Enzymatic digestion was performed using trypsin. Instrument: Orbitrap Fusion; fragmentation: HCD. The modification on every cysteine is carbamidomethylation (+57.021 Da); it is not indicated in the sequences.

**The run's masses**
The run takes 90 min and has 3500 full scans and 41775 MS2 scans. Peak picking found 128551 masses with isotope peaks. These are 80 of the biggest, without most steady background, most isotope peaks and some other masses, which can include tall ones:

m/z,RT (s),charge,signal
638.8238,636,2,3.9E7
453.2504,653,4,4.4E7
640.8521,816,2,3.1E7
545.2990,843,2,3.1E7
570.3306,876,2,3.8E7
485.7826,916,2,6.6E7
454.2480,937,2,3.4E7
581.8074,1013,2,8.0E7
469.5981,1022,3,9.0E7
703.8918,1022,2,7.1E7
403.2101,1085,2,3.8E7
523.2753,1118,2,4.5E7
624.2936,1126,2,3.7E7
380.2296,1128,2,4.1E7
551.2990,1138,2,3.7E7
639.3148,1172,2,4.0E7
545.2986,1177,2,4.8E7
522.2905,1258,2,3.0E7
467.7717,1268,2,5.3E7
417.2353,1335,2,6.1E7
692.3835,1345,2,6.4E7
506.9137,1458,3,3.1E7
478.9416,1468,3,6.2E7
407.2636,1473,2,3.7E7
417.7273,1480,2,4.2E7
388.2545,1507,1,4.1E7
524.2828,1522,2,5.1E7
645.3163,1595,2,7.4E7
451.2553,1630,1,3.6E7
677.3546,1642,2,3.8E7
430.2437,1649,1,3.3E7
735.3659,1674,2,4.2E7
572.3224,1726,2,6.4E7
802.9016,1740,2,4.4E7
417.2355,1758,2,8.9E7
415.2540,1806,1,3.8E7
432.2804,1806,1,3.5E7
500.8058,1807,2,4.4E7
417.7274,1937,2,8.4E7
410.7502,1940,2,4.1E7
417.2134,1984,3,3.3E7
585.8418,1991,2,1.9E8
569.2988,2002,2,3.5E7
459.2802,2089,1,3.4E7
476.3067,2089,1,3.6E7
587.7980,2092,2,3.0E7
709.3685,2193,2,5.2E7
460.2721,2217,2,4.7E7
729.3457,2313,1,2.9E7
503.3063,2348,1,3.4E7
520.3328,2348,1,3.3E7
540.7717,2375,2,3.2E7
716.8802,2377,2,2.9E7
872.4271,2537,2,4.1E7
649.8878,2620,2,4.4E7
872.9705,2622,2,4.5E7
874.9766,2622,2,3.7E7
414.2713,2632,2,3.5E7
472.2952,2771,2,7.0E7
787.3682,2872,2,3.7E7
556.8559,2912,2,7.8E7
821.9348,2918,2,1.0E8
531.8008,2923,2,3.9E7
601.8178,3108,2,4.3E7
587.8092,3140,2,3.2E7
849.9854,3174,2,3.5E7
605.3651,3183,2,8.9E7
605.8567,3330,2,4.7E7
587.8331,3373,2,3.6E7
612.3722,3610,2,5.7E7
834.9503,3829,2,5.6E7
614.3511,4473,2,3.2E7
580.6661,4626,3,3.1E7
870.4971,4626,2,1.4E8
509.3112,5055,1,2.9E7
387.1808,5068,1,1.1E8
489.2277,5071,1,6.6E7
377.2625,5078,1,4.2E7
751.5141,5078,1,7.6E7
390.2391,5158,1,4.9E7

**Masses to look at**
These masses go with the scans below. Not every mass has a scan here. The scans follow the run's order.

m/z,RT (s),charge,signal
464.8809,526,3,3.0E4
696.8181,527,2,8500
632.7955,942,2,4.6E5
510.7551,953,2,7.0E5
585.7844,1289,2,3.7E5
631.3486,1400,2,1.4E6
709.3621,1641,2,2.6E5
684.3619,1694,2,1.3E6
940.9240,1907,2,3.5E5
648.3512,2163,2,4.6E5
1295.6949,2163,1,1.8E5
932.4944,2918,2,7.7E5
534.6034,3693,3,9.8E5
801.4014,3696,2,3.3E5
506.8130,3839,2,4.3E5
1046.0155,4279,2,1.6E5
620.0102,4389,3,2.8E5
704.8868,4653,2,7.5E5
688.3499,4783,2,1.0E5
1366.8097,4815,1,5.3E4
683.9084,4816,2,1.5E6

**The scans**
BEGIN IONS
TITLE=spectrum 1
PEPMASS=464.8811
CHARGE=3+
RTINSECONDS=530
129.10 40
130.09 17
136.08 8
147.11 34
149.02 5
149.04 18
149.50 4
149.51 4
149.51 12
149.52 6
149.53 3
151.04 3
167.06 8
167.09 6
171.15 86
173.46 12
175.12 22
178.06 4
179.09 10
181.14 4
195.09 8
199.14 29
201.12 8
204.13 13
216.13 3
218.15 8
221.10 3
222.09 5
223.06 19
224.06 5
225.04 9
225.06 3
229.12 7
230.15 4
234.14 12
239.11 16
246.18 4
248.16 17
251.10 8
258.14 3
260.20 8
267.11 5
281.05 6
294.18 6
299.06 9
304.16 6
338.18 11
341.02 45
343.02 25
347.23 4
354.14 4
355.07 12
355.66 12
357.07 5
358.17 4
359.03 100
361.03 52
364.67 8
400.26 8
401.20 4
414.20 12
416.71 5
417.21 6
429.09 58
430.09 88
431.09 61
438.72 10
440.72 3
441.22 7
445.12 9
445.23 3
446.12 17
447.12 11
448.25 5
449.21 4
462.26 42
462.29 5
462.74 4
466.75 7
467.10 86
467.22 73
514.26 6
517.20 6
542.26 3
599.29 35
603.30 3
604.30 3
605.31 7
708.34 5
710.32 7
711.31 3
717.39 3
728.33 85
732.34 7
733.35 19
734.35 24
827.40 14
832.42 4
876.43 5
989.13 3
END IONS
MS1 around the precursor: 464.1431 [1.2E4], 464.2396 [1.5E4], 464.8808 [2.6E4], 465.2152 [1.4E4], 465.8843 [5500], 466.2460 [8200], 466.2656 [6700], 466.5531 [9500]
ID: THDYPAGHHETK, probability 0.90
Peak annotations: 147.11 y1 | 248.16 y2 | 514.26 y4 | 708.34 y6 | 876.43 y8 | 438.72 y8(2+) | 239.11 b2 | 354.14 b3 | 517.20 b4 | 129.10 y1-18 | 130.09 y1-17 | 230.15 y2-18 | 221.10 b2-18 | 136.08 immonium Y

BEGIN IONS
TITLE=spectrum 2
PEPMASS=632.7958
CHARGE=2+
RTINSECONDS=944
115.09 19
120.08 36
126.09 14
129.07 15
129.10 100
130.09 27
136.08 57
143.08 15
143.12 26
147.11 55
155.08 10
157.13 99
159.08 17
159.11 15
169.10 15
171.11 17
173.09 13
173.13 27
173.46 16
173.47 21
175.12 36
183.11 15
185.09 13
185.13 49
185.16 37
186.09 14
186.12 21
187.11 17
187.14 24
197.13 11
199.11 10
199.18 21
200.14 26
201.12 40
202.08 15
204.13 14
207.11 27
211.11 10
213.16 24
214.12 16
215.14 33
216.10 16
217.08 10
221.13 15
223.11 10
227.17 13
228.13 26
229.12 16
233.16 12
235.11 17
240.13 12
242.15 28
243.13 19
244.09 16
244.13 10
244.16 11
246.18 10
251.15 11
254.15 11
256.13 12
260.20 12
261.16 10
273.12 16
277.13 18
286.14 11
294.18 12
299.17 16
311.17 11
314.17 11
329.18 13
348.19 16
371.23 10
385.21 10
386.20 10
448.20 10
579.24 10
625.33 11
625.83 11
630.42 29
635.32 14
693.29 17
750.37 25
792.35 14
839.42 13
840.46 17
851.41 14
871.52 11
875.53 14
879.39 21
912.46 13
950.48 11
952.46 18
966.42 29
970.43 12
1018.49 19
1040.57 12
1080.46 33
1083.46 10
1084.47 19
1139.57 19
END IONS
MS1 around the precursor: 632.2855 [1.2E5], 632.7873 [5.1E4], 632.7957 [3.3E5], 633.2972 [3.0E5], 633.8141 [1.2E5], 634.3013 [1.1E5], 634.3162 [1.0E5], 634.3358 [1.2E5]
ID: ALNSSVNMGEDK, probability 0.99
Peak annotations: 147.11 y1 | 448.20 y4 | 579.24 y5 | 693.29 y6 | 792.35 y7 | 879.39 y8 | 966.42 y9 | 1080.46 y10 | 185.13 b2 | 299.17 b3 | 386.20 b4 | 129.10 y1-18 | 130.09 y1-17 | 244.13 y2-18 | 157.13 a2

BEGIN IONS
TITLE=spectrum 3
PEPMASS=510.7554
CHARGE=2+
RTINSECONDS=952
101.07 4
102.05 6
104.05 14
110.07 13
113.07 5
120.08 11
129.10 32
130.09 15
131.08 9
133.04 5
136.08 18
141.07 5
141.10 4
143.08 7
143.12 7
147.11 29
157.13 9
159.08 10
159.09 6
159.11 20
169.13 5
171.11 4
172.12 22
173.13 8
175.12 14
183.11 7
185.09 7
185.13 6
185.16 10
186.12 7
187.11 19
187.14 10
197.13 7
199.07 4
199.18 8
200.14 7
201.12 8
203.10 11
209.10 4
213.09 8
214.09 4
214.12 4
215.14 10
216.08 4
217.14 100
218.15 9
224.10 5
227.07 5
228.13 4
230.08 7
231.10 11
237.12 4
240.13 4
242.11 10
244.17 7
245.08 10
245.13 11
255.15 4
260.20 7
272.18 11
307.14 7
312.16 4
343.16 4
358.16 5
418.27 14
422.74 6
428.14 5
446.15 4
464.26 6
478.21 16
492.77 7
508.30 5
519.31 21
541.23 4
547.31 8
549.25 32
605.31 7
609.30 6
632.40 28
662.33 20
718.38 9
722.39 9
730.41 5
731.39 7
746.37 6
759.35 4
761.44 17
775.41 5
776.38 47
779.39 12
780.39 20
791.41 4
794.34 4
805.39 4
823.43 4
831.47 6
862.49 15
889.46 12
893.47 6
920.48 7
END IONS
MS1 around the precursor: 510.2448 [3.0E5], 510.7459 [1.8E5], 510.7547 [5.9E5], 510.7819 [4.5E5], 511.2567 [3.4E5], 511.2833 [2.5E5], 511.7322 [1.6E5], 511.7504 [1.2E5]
ID: MINDESIAK, probability 0.99
Peak annotations: 147.11 y1 | 218.15 y2 | 418.27 y4 | 547.31 y5 | 662.33 y6 | 776.38 y7 | 889.46 y8 | 245.13 b2 | 129.10 y1-18 | 130.09 y1-17 | 200.14 y2-18 | 201.12 y2-17 | 759.35 y7-17 | 217.14 a2 | 343.16 internal IND | 446.15 internal NDES | 102.05 immonium E | 104.05 immonium M

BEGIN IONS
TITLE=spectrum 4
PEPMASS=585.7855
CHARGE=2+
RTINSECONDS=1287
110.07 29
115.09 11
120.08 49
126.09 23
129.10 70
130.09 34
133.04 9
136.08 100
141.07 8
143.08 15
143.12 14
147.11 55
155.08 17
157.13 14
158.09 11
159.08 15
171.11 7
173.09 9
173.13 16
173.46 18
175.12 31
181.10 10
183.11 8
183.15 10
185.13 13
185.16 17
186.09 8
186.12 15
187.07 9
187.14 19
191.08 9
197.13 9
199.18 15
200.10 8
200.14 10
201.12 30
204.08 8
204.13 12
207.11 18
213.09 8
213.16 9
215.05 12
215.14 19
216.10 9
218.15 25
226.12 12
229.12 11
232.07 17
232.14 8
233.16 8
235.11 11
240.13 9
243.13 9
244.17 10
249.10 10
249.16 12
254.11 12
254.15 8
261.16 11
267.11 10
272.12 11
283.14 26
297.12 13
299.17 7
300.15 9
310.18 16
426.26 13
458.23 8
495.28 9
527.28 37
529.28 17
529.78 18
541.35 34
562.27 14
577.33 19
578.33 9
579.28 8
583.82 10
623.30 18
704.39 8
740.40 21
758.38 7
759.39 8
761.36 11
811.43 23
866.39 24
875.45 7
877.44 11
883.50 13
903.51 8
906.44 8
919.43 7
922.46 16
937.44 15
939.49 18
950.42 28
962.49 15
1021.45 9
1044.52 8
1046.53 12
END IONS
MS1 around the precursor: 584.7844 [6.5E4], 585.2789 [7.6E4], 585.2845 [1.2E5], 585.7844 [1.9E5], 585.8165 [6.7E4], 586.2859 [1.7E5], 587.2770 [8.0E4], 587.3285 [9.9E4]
ID: ACQAYGPLYK, probability 0.99
Peak annotations: 147.11 y1 | 310.18 y2 | 577.33 y5 | 740.40 y6 | 811.43 y7 | 939.49 y8 | 232.07 b2 | 129.10 y1-18 | 130.09 y1-17 | 922.46 y8-17 | 204.08 a2 | 133.04 immonium C(cam) | 136.08 immonium Y

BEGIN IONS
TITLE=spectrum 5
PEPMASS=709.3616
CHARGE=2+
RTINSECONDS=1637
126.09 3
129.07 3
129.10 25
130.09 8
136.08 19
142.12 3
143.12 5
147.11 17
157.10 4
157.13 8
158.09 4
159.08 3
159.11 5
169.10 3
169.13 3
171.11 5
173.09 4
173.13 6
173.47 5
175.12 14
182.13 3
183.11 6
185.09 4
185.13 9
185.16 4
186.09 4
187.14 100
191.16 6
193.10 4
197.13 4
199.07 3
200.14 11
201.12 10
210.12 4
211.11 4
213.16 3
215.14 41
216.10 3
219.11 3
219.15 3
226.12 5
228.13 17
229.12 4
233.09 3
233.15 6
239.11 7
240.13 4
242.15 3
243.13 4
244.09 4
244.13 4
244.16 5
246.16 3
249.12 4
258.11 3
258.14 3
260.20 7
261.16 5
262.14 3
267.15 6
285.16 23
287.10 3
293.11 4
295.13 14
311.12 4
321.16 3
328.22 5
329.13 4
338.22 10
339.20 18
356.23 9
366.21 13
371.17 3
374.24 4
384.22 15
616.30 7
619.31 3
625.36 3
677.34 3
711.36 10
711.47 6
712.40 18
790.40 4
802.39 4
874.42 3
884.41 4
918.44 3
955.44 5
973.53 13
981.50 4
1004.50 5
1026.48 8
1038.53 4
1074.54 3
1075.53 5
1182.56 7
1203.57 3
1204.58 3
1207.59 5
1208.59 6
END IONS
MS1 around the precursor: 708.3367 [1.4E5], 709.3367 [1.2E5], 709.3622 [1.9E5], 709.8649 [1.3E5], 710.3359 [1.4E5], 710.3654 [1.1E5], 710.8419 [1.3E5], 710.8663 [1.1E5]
ID: TIESLDQEQLNK, probability 0.99
Peak annotations: 147.11 y1 | 261.16 y2 | 374.24 y3 | 874.42 y7 | 1074.54 y9 | 1203.57 y10 | 215.14 b2 | 129.10 y1-18 | 130.09 y1-17 | 244.13 y2-17 | 356.23 y3-18 | 197.13 b2-18 | 1026.48 b9-18 | 187.14 a2 | 1204.58 y10+i

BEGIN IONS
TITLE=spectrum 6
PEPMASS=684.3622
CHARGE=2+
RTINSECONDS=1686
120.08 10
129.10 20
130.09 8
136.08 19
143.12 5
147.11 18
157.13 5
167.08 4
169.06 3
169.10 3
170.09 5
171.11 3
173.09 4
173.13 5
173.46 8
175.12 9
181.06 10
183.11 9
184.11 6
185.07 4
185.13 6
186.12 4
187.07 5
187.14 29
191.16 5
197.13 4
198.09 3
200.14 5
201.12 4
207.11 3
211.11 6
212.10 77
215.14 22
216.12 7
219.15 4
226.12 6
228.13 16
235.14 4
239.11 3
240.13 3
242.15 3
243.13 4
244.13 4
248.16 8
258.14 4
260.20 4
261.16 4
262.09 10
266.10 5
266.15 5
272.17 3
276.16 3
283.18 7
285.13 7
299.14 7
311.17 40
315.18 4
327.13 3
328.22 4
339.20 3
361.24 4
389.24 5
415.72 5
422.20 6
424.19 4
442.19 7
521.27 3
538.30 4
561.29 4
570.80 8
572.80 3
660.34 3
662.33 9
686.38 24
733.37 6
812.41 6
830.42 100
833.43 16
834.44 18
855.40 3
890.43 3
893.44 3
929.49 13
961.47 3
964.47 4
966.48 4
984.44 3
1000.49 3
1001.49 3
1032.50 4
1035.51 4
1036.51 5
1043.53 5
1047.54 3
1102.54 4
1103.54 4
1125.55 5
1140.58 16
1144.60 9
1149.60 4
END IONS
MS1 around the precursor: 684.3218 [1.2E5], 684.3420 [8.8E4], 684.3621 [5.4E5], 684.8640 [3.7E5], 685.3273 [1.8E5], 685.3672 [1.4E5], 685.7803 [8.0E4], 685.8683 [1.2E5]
ID: LNPNVPATGDLEK, probability 0.99
Peak annotations: 147.11 y1 | 276.16 y2 | 389.24 y3 | 561.29 y5 | 662.33 y6 | 733.37 y7 | 830.42 y8 | 415.72 y8(2+) | 929.49 y9 | 1043.53 y10 | 1140.58 y11 | 570.80 y11(2+) | 228.13 b2 | 538.30 b5 | 129.10 y1-18 | 130.09 y1-17 | 258.14 y2-18 | 812.41 y8-18 | 211.11 b2-17 | 422.20 b4-17 | 521.27 b5-17 | 961.47 b10-18 | 200.14 a2 | 311.17 internal PNV | 442.19 internal PATGD

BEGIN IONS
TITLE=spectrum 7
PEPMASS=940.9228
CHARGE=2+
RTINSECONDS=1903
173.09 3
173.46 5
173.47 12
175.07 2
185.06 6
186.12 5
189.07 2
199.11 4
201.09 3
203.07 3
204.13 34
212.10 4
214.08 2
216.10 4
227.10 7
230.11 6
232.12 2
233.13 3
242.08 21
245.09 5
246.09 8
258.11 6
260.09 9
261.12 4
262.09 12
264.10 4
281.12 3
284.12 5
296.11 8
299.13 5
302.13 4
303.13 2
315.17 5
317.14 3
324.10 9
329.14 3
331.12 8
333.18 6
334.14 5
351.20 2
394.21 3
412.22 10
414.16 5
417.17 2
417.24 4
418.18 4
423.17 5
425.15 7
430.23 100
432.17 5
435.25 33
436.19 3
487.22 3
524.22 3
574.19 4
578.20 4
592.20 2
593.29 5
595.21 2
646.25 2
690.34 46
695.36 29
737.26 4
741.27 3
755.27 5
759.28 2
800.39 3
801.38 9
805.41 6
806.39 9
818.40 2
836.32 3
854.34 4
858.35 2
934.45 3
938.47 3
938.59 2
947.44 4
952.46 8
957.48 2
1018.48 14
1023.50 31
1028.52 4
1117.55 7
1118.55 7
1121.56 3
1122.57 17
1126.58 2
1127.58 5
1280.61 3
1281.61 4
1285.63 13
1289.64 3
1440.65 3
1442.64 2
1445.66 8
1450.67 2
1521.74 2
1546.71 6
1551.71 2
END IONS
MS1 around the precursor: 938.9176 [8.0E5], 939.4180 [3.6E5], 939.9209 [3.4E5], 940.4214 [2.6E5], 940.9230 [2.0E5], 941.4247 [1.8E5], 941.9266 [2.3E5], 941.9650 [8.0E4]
ID: not identified

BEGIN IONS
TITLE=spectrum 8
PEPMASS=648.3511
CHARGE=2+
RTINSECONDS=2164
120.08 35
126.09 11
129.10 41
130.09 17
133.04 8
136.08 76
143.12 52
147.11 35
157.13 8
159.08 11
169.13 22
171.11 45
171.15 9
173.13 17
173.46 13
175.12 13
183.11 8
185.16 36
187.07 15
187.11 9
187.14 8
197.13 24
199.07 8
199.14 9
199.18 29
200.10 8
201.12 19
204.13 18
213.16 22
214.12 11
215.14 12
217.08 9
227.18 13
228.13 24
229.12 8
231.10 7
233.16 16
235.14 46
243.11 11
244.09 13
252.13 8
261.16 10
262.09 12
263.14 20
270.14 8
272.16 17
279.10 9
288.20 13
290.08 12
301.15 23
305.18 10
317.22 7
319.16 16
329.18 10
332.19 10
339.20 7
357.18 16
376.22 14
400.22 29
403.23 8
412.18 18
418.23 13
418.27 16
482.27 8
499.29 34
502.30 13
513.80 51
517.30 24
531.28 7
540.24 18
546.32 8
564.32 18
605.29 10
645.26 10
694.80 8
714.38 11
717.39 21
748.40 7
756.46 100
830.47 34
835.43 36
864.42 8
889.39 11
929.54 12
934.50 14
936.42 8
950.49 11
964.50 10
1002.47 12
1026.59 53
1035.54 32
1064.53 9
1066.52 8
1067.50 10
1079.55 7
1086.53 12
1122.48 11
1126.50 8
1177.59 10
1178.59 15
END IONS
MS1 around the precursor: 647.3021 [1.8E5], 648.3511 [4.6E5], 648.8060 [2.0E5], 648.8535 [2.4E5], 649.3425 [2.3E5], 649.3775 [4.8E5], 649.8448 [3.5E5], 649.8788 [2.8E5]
ID: (-17.03)-QSVNQPLQTGIK, probability 0.90
Peak annotations: 147.11 y1 | 317.22 y3 | 418.27 y4 | 546.32 y5 | 756.46 y7 | 199.07 b2 | 412.18 b4 | 540.24 b5 | 129.10 y1-18 | 130.09 y1-17 | 270.14 a3

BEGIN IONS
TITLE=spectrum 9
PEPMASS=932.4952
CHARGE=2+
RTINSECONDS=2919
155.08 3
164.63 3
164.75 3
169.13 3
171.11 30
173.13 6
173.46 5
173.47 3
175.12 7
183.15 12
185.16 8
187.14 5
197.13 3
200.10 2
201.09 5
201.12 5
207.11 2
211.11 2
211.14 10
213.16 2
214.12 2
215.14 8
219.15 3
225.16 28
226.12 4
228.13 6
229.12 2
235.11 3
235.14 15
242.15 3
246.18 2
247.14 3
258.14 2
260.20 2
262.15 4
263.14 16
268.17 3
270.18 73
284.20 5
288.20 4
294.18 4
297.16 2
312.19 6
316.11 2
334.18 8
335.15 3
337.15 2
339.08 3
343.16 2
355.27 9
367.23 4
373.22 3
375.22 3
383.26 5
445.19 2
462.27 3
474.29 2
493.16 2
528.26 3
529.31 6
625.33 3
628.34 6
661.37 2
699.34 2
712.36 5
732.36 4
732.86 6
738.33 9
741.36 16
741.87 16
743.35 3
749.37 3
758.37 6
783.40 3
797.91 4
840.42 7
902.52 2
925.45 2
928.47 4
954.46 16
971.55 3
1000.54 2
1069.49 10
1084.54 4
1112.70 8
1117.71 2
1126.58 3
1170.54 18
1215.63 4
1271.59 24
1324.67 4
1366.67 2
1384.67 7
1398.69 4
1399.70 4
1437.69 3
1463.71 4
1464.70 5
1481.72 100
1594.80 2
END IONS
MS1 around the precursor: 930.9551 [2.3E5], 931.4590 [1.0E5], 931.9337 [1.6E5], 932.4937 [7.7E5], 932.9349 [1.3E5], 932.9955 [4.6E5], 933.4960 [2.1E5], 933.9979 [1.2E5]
ID: unidentified

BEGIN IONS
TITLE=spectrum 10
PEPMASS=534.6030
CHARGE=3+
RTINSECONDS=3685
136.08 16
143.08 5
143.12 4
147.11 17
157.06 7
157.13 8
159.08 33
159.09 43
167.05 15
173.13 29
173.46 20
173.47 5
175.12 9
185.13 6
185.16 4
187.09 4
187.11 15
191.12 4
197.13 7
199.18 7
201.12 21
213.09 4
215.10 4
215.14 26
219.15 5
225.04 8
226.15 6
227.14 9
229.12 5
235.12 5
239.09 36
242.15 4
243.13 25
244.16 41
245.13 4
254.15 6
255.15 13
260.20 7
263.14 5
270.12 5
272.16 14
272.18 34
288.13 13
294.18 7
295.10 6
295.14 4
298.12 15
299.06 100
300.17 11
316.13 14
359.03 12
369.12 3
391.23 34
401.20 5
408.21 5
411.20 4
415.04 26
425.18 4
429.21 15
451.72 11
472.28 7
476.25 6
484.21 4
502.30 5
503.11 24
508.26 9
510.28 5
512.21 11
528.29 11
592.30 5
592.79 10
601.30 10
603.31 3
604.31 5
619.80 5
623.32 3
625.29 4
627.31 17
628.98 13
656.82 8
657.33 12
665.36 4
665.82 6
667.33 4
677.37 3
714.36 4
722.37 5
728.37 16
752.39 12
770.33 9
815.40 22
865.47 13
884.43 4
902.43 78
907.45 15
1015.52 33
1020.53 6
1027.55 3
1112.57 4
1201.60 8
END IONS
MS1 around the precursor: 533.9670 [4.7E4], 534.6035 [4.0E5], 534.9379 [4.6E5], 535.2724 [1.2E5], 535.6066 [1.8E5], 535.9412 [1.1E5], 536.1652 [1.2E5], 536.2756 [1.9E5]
ID: SALEWLSSAEHPFK, probability 0.99
Peak annotations: 147.11 y1 | 294.18 y2 | 391.23 y3 | 528.29 y4 | 728.37 y6 | 815.40 y7 | 408.21 y7(2+) | 902.43 y8 | 451.72 y8(2+) | 1015.52 y9 | 508.26 y9(2+) | 1201.60 y10 | 601.30 y10(2+) | 665.82 y11(2+) | 722.37 y12(2+) | 159.08 b2 | 272.16 b3 | 401.20 b4 | 510.28 y4-18 | 884.43 y8-18 | 592.30 y10-18(2+) | 592.79 y10-17(2+) | 656.82 y11-18(2+) | 254.15 b3-18 | 244.16 a3 | 411.20 internal LEW-18 | 425.18 internal SAEH | 429.21 internal LEW | 159.09 immonium W

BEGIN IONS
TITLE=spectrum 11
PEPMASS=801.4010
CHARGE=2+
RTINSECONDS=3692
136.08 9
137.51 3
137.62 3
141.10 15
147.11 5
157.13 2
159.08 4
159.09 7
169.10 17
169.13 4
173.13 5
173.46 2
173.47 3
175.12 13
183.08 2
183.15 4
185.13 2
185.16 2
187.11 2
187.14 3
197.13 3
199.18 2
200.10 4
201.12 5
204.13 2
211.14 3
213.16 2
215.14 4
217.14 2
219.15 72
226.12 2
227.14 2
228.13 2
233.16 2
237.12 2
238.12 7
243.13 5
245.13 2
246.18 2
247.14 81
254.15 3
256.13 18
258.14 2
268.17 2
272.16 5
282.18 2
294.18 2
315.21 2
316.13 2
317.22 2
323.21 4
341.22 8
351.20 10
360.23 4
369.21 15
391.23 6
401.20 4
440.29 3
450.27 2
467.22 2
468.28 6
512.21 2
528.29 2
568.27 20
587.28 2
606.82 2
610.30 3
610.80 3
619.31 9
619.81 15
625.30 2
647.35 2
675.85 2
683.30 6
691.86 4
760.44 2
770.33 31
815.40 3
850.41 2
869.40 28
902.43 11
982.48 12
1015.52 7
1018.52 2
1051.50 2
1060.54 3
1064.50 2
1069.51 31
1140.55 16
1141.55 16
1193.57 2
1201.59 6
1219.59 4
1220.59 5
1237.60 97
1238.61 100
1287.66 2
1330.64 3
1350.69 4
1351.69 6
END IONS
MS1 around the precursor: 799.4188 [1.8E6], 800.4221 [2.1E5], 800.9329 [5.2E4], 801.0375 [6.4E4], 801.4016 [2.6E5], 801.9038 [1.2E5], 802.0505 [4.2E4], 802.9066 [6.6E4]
Same neutral mass as scan 10, in a different charge state and at about the same time. Recurring here: scan 10's y1, y2, y3, y4, y7, y8, y9 and y10.
ID: SALEWLSSAEHPFK, probability 0.90
Peak annotations: 147.11 y1 | 294.18 y2 | 391.23 y3 | 528.29 y4 | 815.40 y7 | 902.43 y8 | 1015.52 y9 | 1201.59 y10 | 1330.64 y11 | 159.08 b2 | 272.16 b3 | 401.20 b4 | 587.28 b5 | 254.15 b3-18 | 159.09 immonium W

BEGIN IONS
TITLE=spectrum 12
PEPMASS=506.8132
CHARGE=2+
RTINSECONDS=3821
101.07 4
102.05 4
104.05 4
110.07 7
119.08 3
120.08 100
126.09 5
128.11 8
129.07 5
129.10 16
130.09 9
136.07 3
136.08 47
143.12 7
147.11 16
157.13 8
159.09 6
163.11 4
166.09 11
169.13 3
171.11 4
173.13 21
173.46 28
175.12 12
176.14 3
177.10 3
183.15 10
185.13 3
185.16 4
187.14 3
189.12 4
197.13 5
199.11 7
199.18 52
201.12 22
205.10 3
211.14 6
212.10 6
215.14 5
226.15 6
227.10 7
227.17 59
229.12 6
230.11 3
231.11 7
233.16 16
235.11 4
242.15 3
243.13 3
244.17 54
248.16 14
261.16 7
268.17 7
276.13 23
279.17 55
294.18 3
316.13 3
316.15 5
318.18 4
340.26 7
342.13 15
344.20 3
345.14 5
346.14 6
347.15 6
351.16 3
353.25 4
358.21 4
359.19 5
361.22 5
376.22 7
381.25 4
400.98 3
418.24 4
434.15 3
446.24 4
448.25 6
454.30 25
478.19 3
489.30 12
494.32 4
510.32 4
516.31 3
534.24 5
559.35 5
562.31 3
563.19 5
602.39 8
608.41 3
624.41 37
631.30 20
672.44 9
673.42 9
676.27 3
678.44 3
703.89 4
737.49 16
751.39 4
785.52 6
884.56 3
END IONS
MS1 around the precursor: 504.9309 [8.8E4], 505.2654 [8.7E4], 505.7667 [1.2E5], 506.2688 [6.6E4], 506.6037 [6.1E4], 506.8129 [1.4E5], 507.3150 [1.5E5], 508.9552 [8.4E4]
ID: AGFLGIPIPK, probability 0.99
Peak annotations: 147.11 y1 | 244.17 y2 | 454.30 y4 | 624.41 y6 | 737.49 y7 | 884.56 y8 | 129.07 b2 | 276.13 b3 | 446.24 b5 | 129.10 y1-18 | 130.09 y1-17 | 226.15 y2-18 | 101.07 a2 | 418.24 a5 | 268.17 internal GIP | 318.18 internal GFL | 381.25 internal LGIP | 120.08 immonium F

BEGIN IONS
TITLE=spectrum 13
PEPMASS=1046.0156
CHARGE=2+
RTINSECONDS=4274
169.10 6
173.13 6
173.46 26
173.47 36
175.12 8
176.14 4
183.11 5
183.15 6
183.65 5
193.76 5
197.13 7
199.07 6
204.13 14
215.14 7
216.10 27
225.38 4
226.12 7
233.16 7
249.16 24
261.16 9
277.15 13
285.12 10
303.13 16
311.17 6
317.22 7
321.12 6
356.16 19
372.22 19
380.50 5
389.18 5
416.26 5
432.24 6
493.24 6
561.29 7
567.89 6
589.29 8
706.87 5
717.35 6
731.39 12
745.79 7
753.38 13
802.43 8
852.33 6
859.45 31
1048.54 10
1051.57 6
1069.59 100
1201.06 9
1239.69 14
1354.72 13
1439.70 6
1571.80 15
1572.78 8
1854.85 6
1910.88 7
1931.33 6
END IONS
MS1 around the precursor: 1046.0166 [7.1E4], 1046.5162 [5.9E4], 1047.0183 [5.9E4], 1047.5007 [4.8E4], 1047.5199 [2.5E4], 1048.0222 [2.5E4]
ID: TQSAFSDDGLPIGAGLEDLGK, probability 0.99
Peak annotations: 204.13 y2 | 317.22 y3 | 432.24 y4 | 561.29 y5 | 731.39 y7 | 802.43 y8 | 859.45 y9 | 1069.59 y11 | 1239.69 y13 | 1354.72 y14 | 852.33 b8 | 1051.57 y11-18

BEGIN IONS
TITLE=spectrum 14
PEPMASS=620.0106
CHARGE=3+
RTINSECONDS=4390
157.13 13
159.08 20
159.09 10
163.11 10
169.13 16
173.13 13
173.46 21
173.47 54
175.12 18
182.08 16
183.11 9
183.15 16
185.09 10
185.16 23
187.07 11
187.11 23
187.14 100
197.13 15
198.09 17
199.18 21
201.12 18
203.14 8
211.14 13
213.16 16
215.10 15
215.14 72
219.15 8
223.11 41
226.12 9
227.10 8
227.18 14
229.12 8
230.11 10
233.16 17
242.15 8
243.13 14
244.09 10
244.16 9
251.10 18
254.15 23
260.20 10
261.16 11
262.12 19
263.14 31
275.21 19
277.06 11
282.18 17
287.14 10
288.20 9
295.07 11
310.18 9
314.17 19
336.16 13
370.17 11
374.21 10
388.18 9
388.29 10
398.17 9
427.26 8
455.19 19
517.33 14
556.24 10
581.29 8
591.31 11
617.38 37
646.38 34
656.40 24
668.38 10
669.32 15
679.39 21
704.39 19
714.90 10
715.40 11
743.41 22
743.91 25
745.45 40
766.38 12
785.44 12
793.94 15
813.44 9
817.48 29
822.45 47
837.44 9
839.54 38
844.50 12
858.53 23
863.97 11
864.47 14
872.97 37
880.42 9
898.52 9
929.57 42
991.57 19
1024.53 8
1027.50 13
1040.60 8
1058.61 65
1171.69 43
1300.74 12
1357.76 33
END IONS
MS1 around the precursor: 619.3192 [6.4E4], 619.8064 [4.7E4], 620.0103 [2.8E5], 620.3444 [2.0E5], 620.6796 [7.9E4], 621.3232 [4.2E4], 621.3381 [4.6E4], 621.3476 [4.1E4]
ID: ITGTGAGEIEALVEELKK, probability 0.99
Peak annotations: 275.21 y2 | 388.29 y3 | 517.33 y4 | 646.38 y5 | 745.45 y6 | 858.53 y7 | 929.57 y8 | 1058.61 y9 | 1171.69 y10 | 1300.74 y11 | 1357.76 y12 | 679.39 y12(2+) | 714.90 y13(2+) | 743.41 y14(2+) | 793.94 y15(2+) | 822.45 y16(2+) | 872.97 y17(2+) | 215.14 b2 | 1040.60 y9-18 | 813.44 y16-18(2+) | 863.97 y17-18(2+) | 197.13 b2-18 | 254.15 b3-18 | 669.32 b8-18 | 187.14 a2 | 244.16 a3 | 159.08 internal TG | 185.16 internal LV-28 | 187.07 internal GE | 201.12 internal VE-28 | 213.16 internal LV | 229.12 internal VE | 230.11 internal TGA | 243.13 internal EI | 287.14 internal GTGA | 314.17 internal IEA | 427.26 internal IEAL | 715.40 y13(2+)+i | 743.91 y14(2+)+i | 864.47 y17-18(2+)+i

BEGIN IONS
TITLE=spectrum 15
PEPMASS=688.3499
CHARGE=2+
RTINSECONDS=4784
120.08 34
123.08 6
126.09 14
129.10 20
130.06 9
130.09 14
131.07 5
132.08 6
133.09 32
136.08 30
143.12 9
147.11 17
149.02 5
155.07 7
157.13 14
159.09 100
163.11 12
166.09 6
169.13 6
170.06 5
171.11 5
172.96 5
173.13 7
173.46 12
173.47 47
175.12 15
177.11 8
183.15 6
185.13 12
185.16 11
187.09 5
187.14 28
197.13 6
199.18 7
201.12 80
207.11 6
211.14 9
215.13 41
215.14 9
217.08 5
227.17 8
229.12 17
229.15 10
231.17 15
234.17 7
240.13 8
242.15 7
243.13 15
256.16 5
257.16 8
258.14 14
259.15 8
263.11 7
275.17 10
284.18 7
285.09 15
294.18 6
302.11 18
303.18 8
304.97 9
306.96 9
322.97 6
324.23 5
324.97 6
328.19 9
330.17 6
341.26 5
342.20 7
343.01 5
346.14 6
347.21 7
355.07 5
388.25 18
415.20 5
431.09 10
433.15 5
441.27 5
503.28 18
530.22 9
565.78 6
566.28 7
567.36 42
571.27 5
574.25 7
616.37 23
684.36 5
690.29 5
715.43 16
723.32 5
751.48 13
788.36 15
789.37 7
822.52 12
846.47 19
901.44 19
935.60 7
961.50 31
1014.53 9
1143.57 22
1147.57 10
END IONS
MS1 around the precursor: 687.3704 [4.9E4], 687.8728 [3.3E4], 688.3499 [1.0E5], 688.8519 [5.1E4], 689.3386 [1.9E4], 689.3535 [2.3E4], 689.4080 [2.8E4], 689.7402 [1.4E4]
ID: DLWN(+0.98)MVLDLQK, probability 0.99
Peak annotations: 147.11 y1 | 275.17 y2 | 388.25 y3 | 503.28 y4 | 616.37 y5 | 715.43 y6 | 846.47 y7 | 961.50 y8 | 1147.57 y9 | 229.12 b2 | 415.20 b3 | 530.22 b4 | 129.10 y1-18 | 130.09 y1-17 | 257.16 y2-18 | 258.14 y2-17 | 565.78 y9-17(2+) | 201.12 a2 | 328.19 internal VLD | 342.20 internal LDL | 346.14 internal N(+0.98)MV | 433.15 internal WN(+0.98)M | 441.27 internal VLDL | 159.09 immonium W | 566.28 y9-17(2+)+i

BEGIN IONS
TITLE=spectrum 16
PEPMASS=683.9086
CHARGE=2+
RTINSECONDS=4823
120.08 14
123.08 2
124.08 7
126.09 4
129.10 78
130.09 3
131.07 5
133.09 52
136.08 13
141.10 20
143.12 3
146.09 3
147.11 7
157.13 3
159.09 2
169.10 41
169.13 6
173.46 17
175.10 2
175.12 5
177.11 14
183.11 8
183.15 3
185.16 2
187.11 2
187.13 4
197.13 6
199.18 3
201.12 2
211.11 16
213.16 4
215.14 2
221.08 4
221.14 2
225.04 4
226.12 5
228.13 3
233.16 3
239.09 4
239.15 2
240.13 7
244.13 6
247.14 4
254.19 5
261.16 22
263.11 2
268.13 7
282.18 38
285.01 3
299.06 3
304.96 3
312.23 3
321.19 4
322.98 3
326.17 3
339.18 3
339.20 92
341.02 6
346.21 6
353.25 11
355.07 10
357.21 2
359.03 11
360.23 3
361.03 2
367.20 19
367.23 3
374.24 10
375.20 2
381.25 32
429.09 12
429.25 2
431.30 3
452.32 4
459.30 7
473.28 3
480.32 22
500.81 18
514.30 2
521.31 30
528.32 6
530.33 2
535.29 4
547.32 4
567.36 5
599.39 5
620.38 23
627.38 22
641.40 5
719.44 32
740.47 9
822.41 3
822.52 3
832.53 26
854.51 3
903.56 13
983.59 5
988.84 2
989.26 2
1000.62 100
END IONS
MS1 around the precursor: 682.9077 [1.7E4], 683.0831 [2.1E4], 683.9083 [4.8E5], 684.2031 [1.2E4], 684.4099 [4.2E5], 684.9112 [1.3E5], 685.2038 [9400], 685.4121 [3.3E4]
ID: (-17.03)-QVGVPAIVVFLNK, probability 0.99
Peak annotations: 147.11 y1 | 261.16 y2 | 374.24 y3 | 521.31 y4 | 620.38 y5 | 719.44 y6 | 360.23 y6(2+) | 832.53 y7 | 903.56 y8 | 1000.62 y9 | 500.81 y9(2+) | 211.11 b2 | 268.13 b3 | 367.20 b4 | 535.29 b6 | 129.10 y1-18 | 130.09 y1-17 | 244.13 y2-17 | 357.21 y3-17 | 983.59 y9-17 | 183.11 a2 | 240.13 a3 | 339.20 a4 | 282.18 internal PAI | 312.23 internal IVV | 346.21 internal VVF | 375.20 internal FLN | 381.25 internal VPAI | 459.30 internal IVVF | 480.32 internal PAIVV | 627.38 internal PAIVVF | 120.08 immonium F

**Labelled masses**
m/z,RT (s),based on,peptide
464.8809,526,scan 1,THDYPAGHHETK
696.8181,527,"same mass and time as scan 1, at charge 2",THDYPAGHHETK
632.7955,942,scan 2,ALNSSVNMGEDK
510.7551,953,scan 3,MINDESIAK
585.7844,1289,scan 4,ACQAYGPLYK
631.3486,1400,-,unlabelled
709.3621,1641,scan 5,TIESLDQEQLNK
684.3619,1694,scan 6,LNPNVPATGDLEK
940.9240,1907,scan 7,unlabelled
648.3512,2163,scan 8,(-17.03)-QSVNQPLQTGIK
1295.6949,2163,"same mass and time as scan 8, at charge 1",(-17.03)-QSVNQPLQTGIK
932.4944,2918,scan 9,unlabelled
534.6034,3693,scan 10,SALEWLSSAEHPFK
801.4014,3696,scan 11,SALEWLSSAEHPFK
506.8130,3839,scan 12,AGFLGIPIPK
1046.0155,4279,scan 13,TQSAFSDDGLPIGAGLEDLGK
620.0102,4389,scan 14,ITGTGAGEIEALVEELKK
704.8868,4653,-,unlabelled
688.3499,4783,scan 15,DLWN(+0.98)MVLDLQK
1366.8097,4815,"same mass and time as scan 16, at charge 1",(-17.03)-QVGVPAIVVFLNK
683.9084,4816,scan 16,(-17.03)-QVGVPAIVVFLNK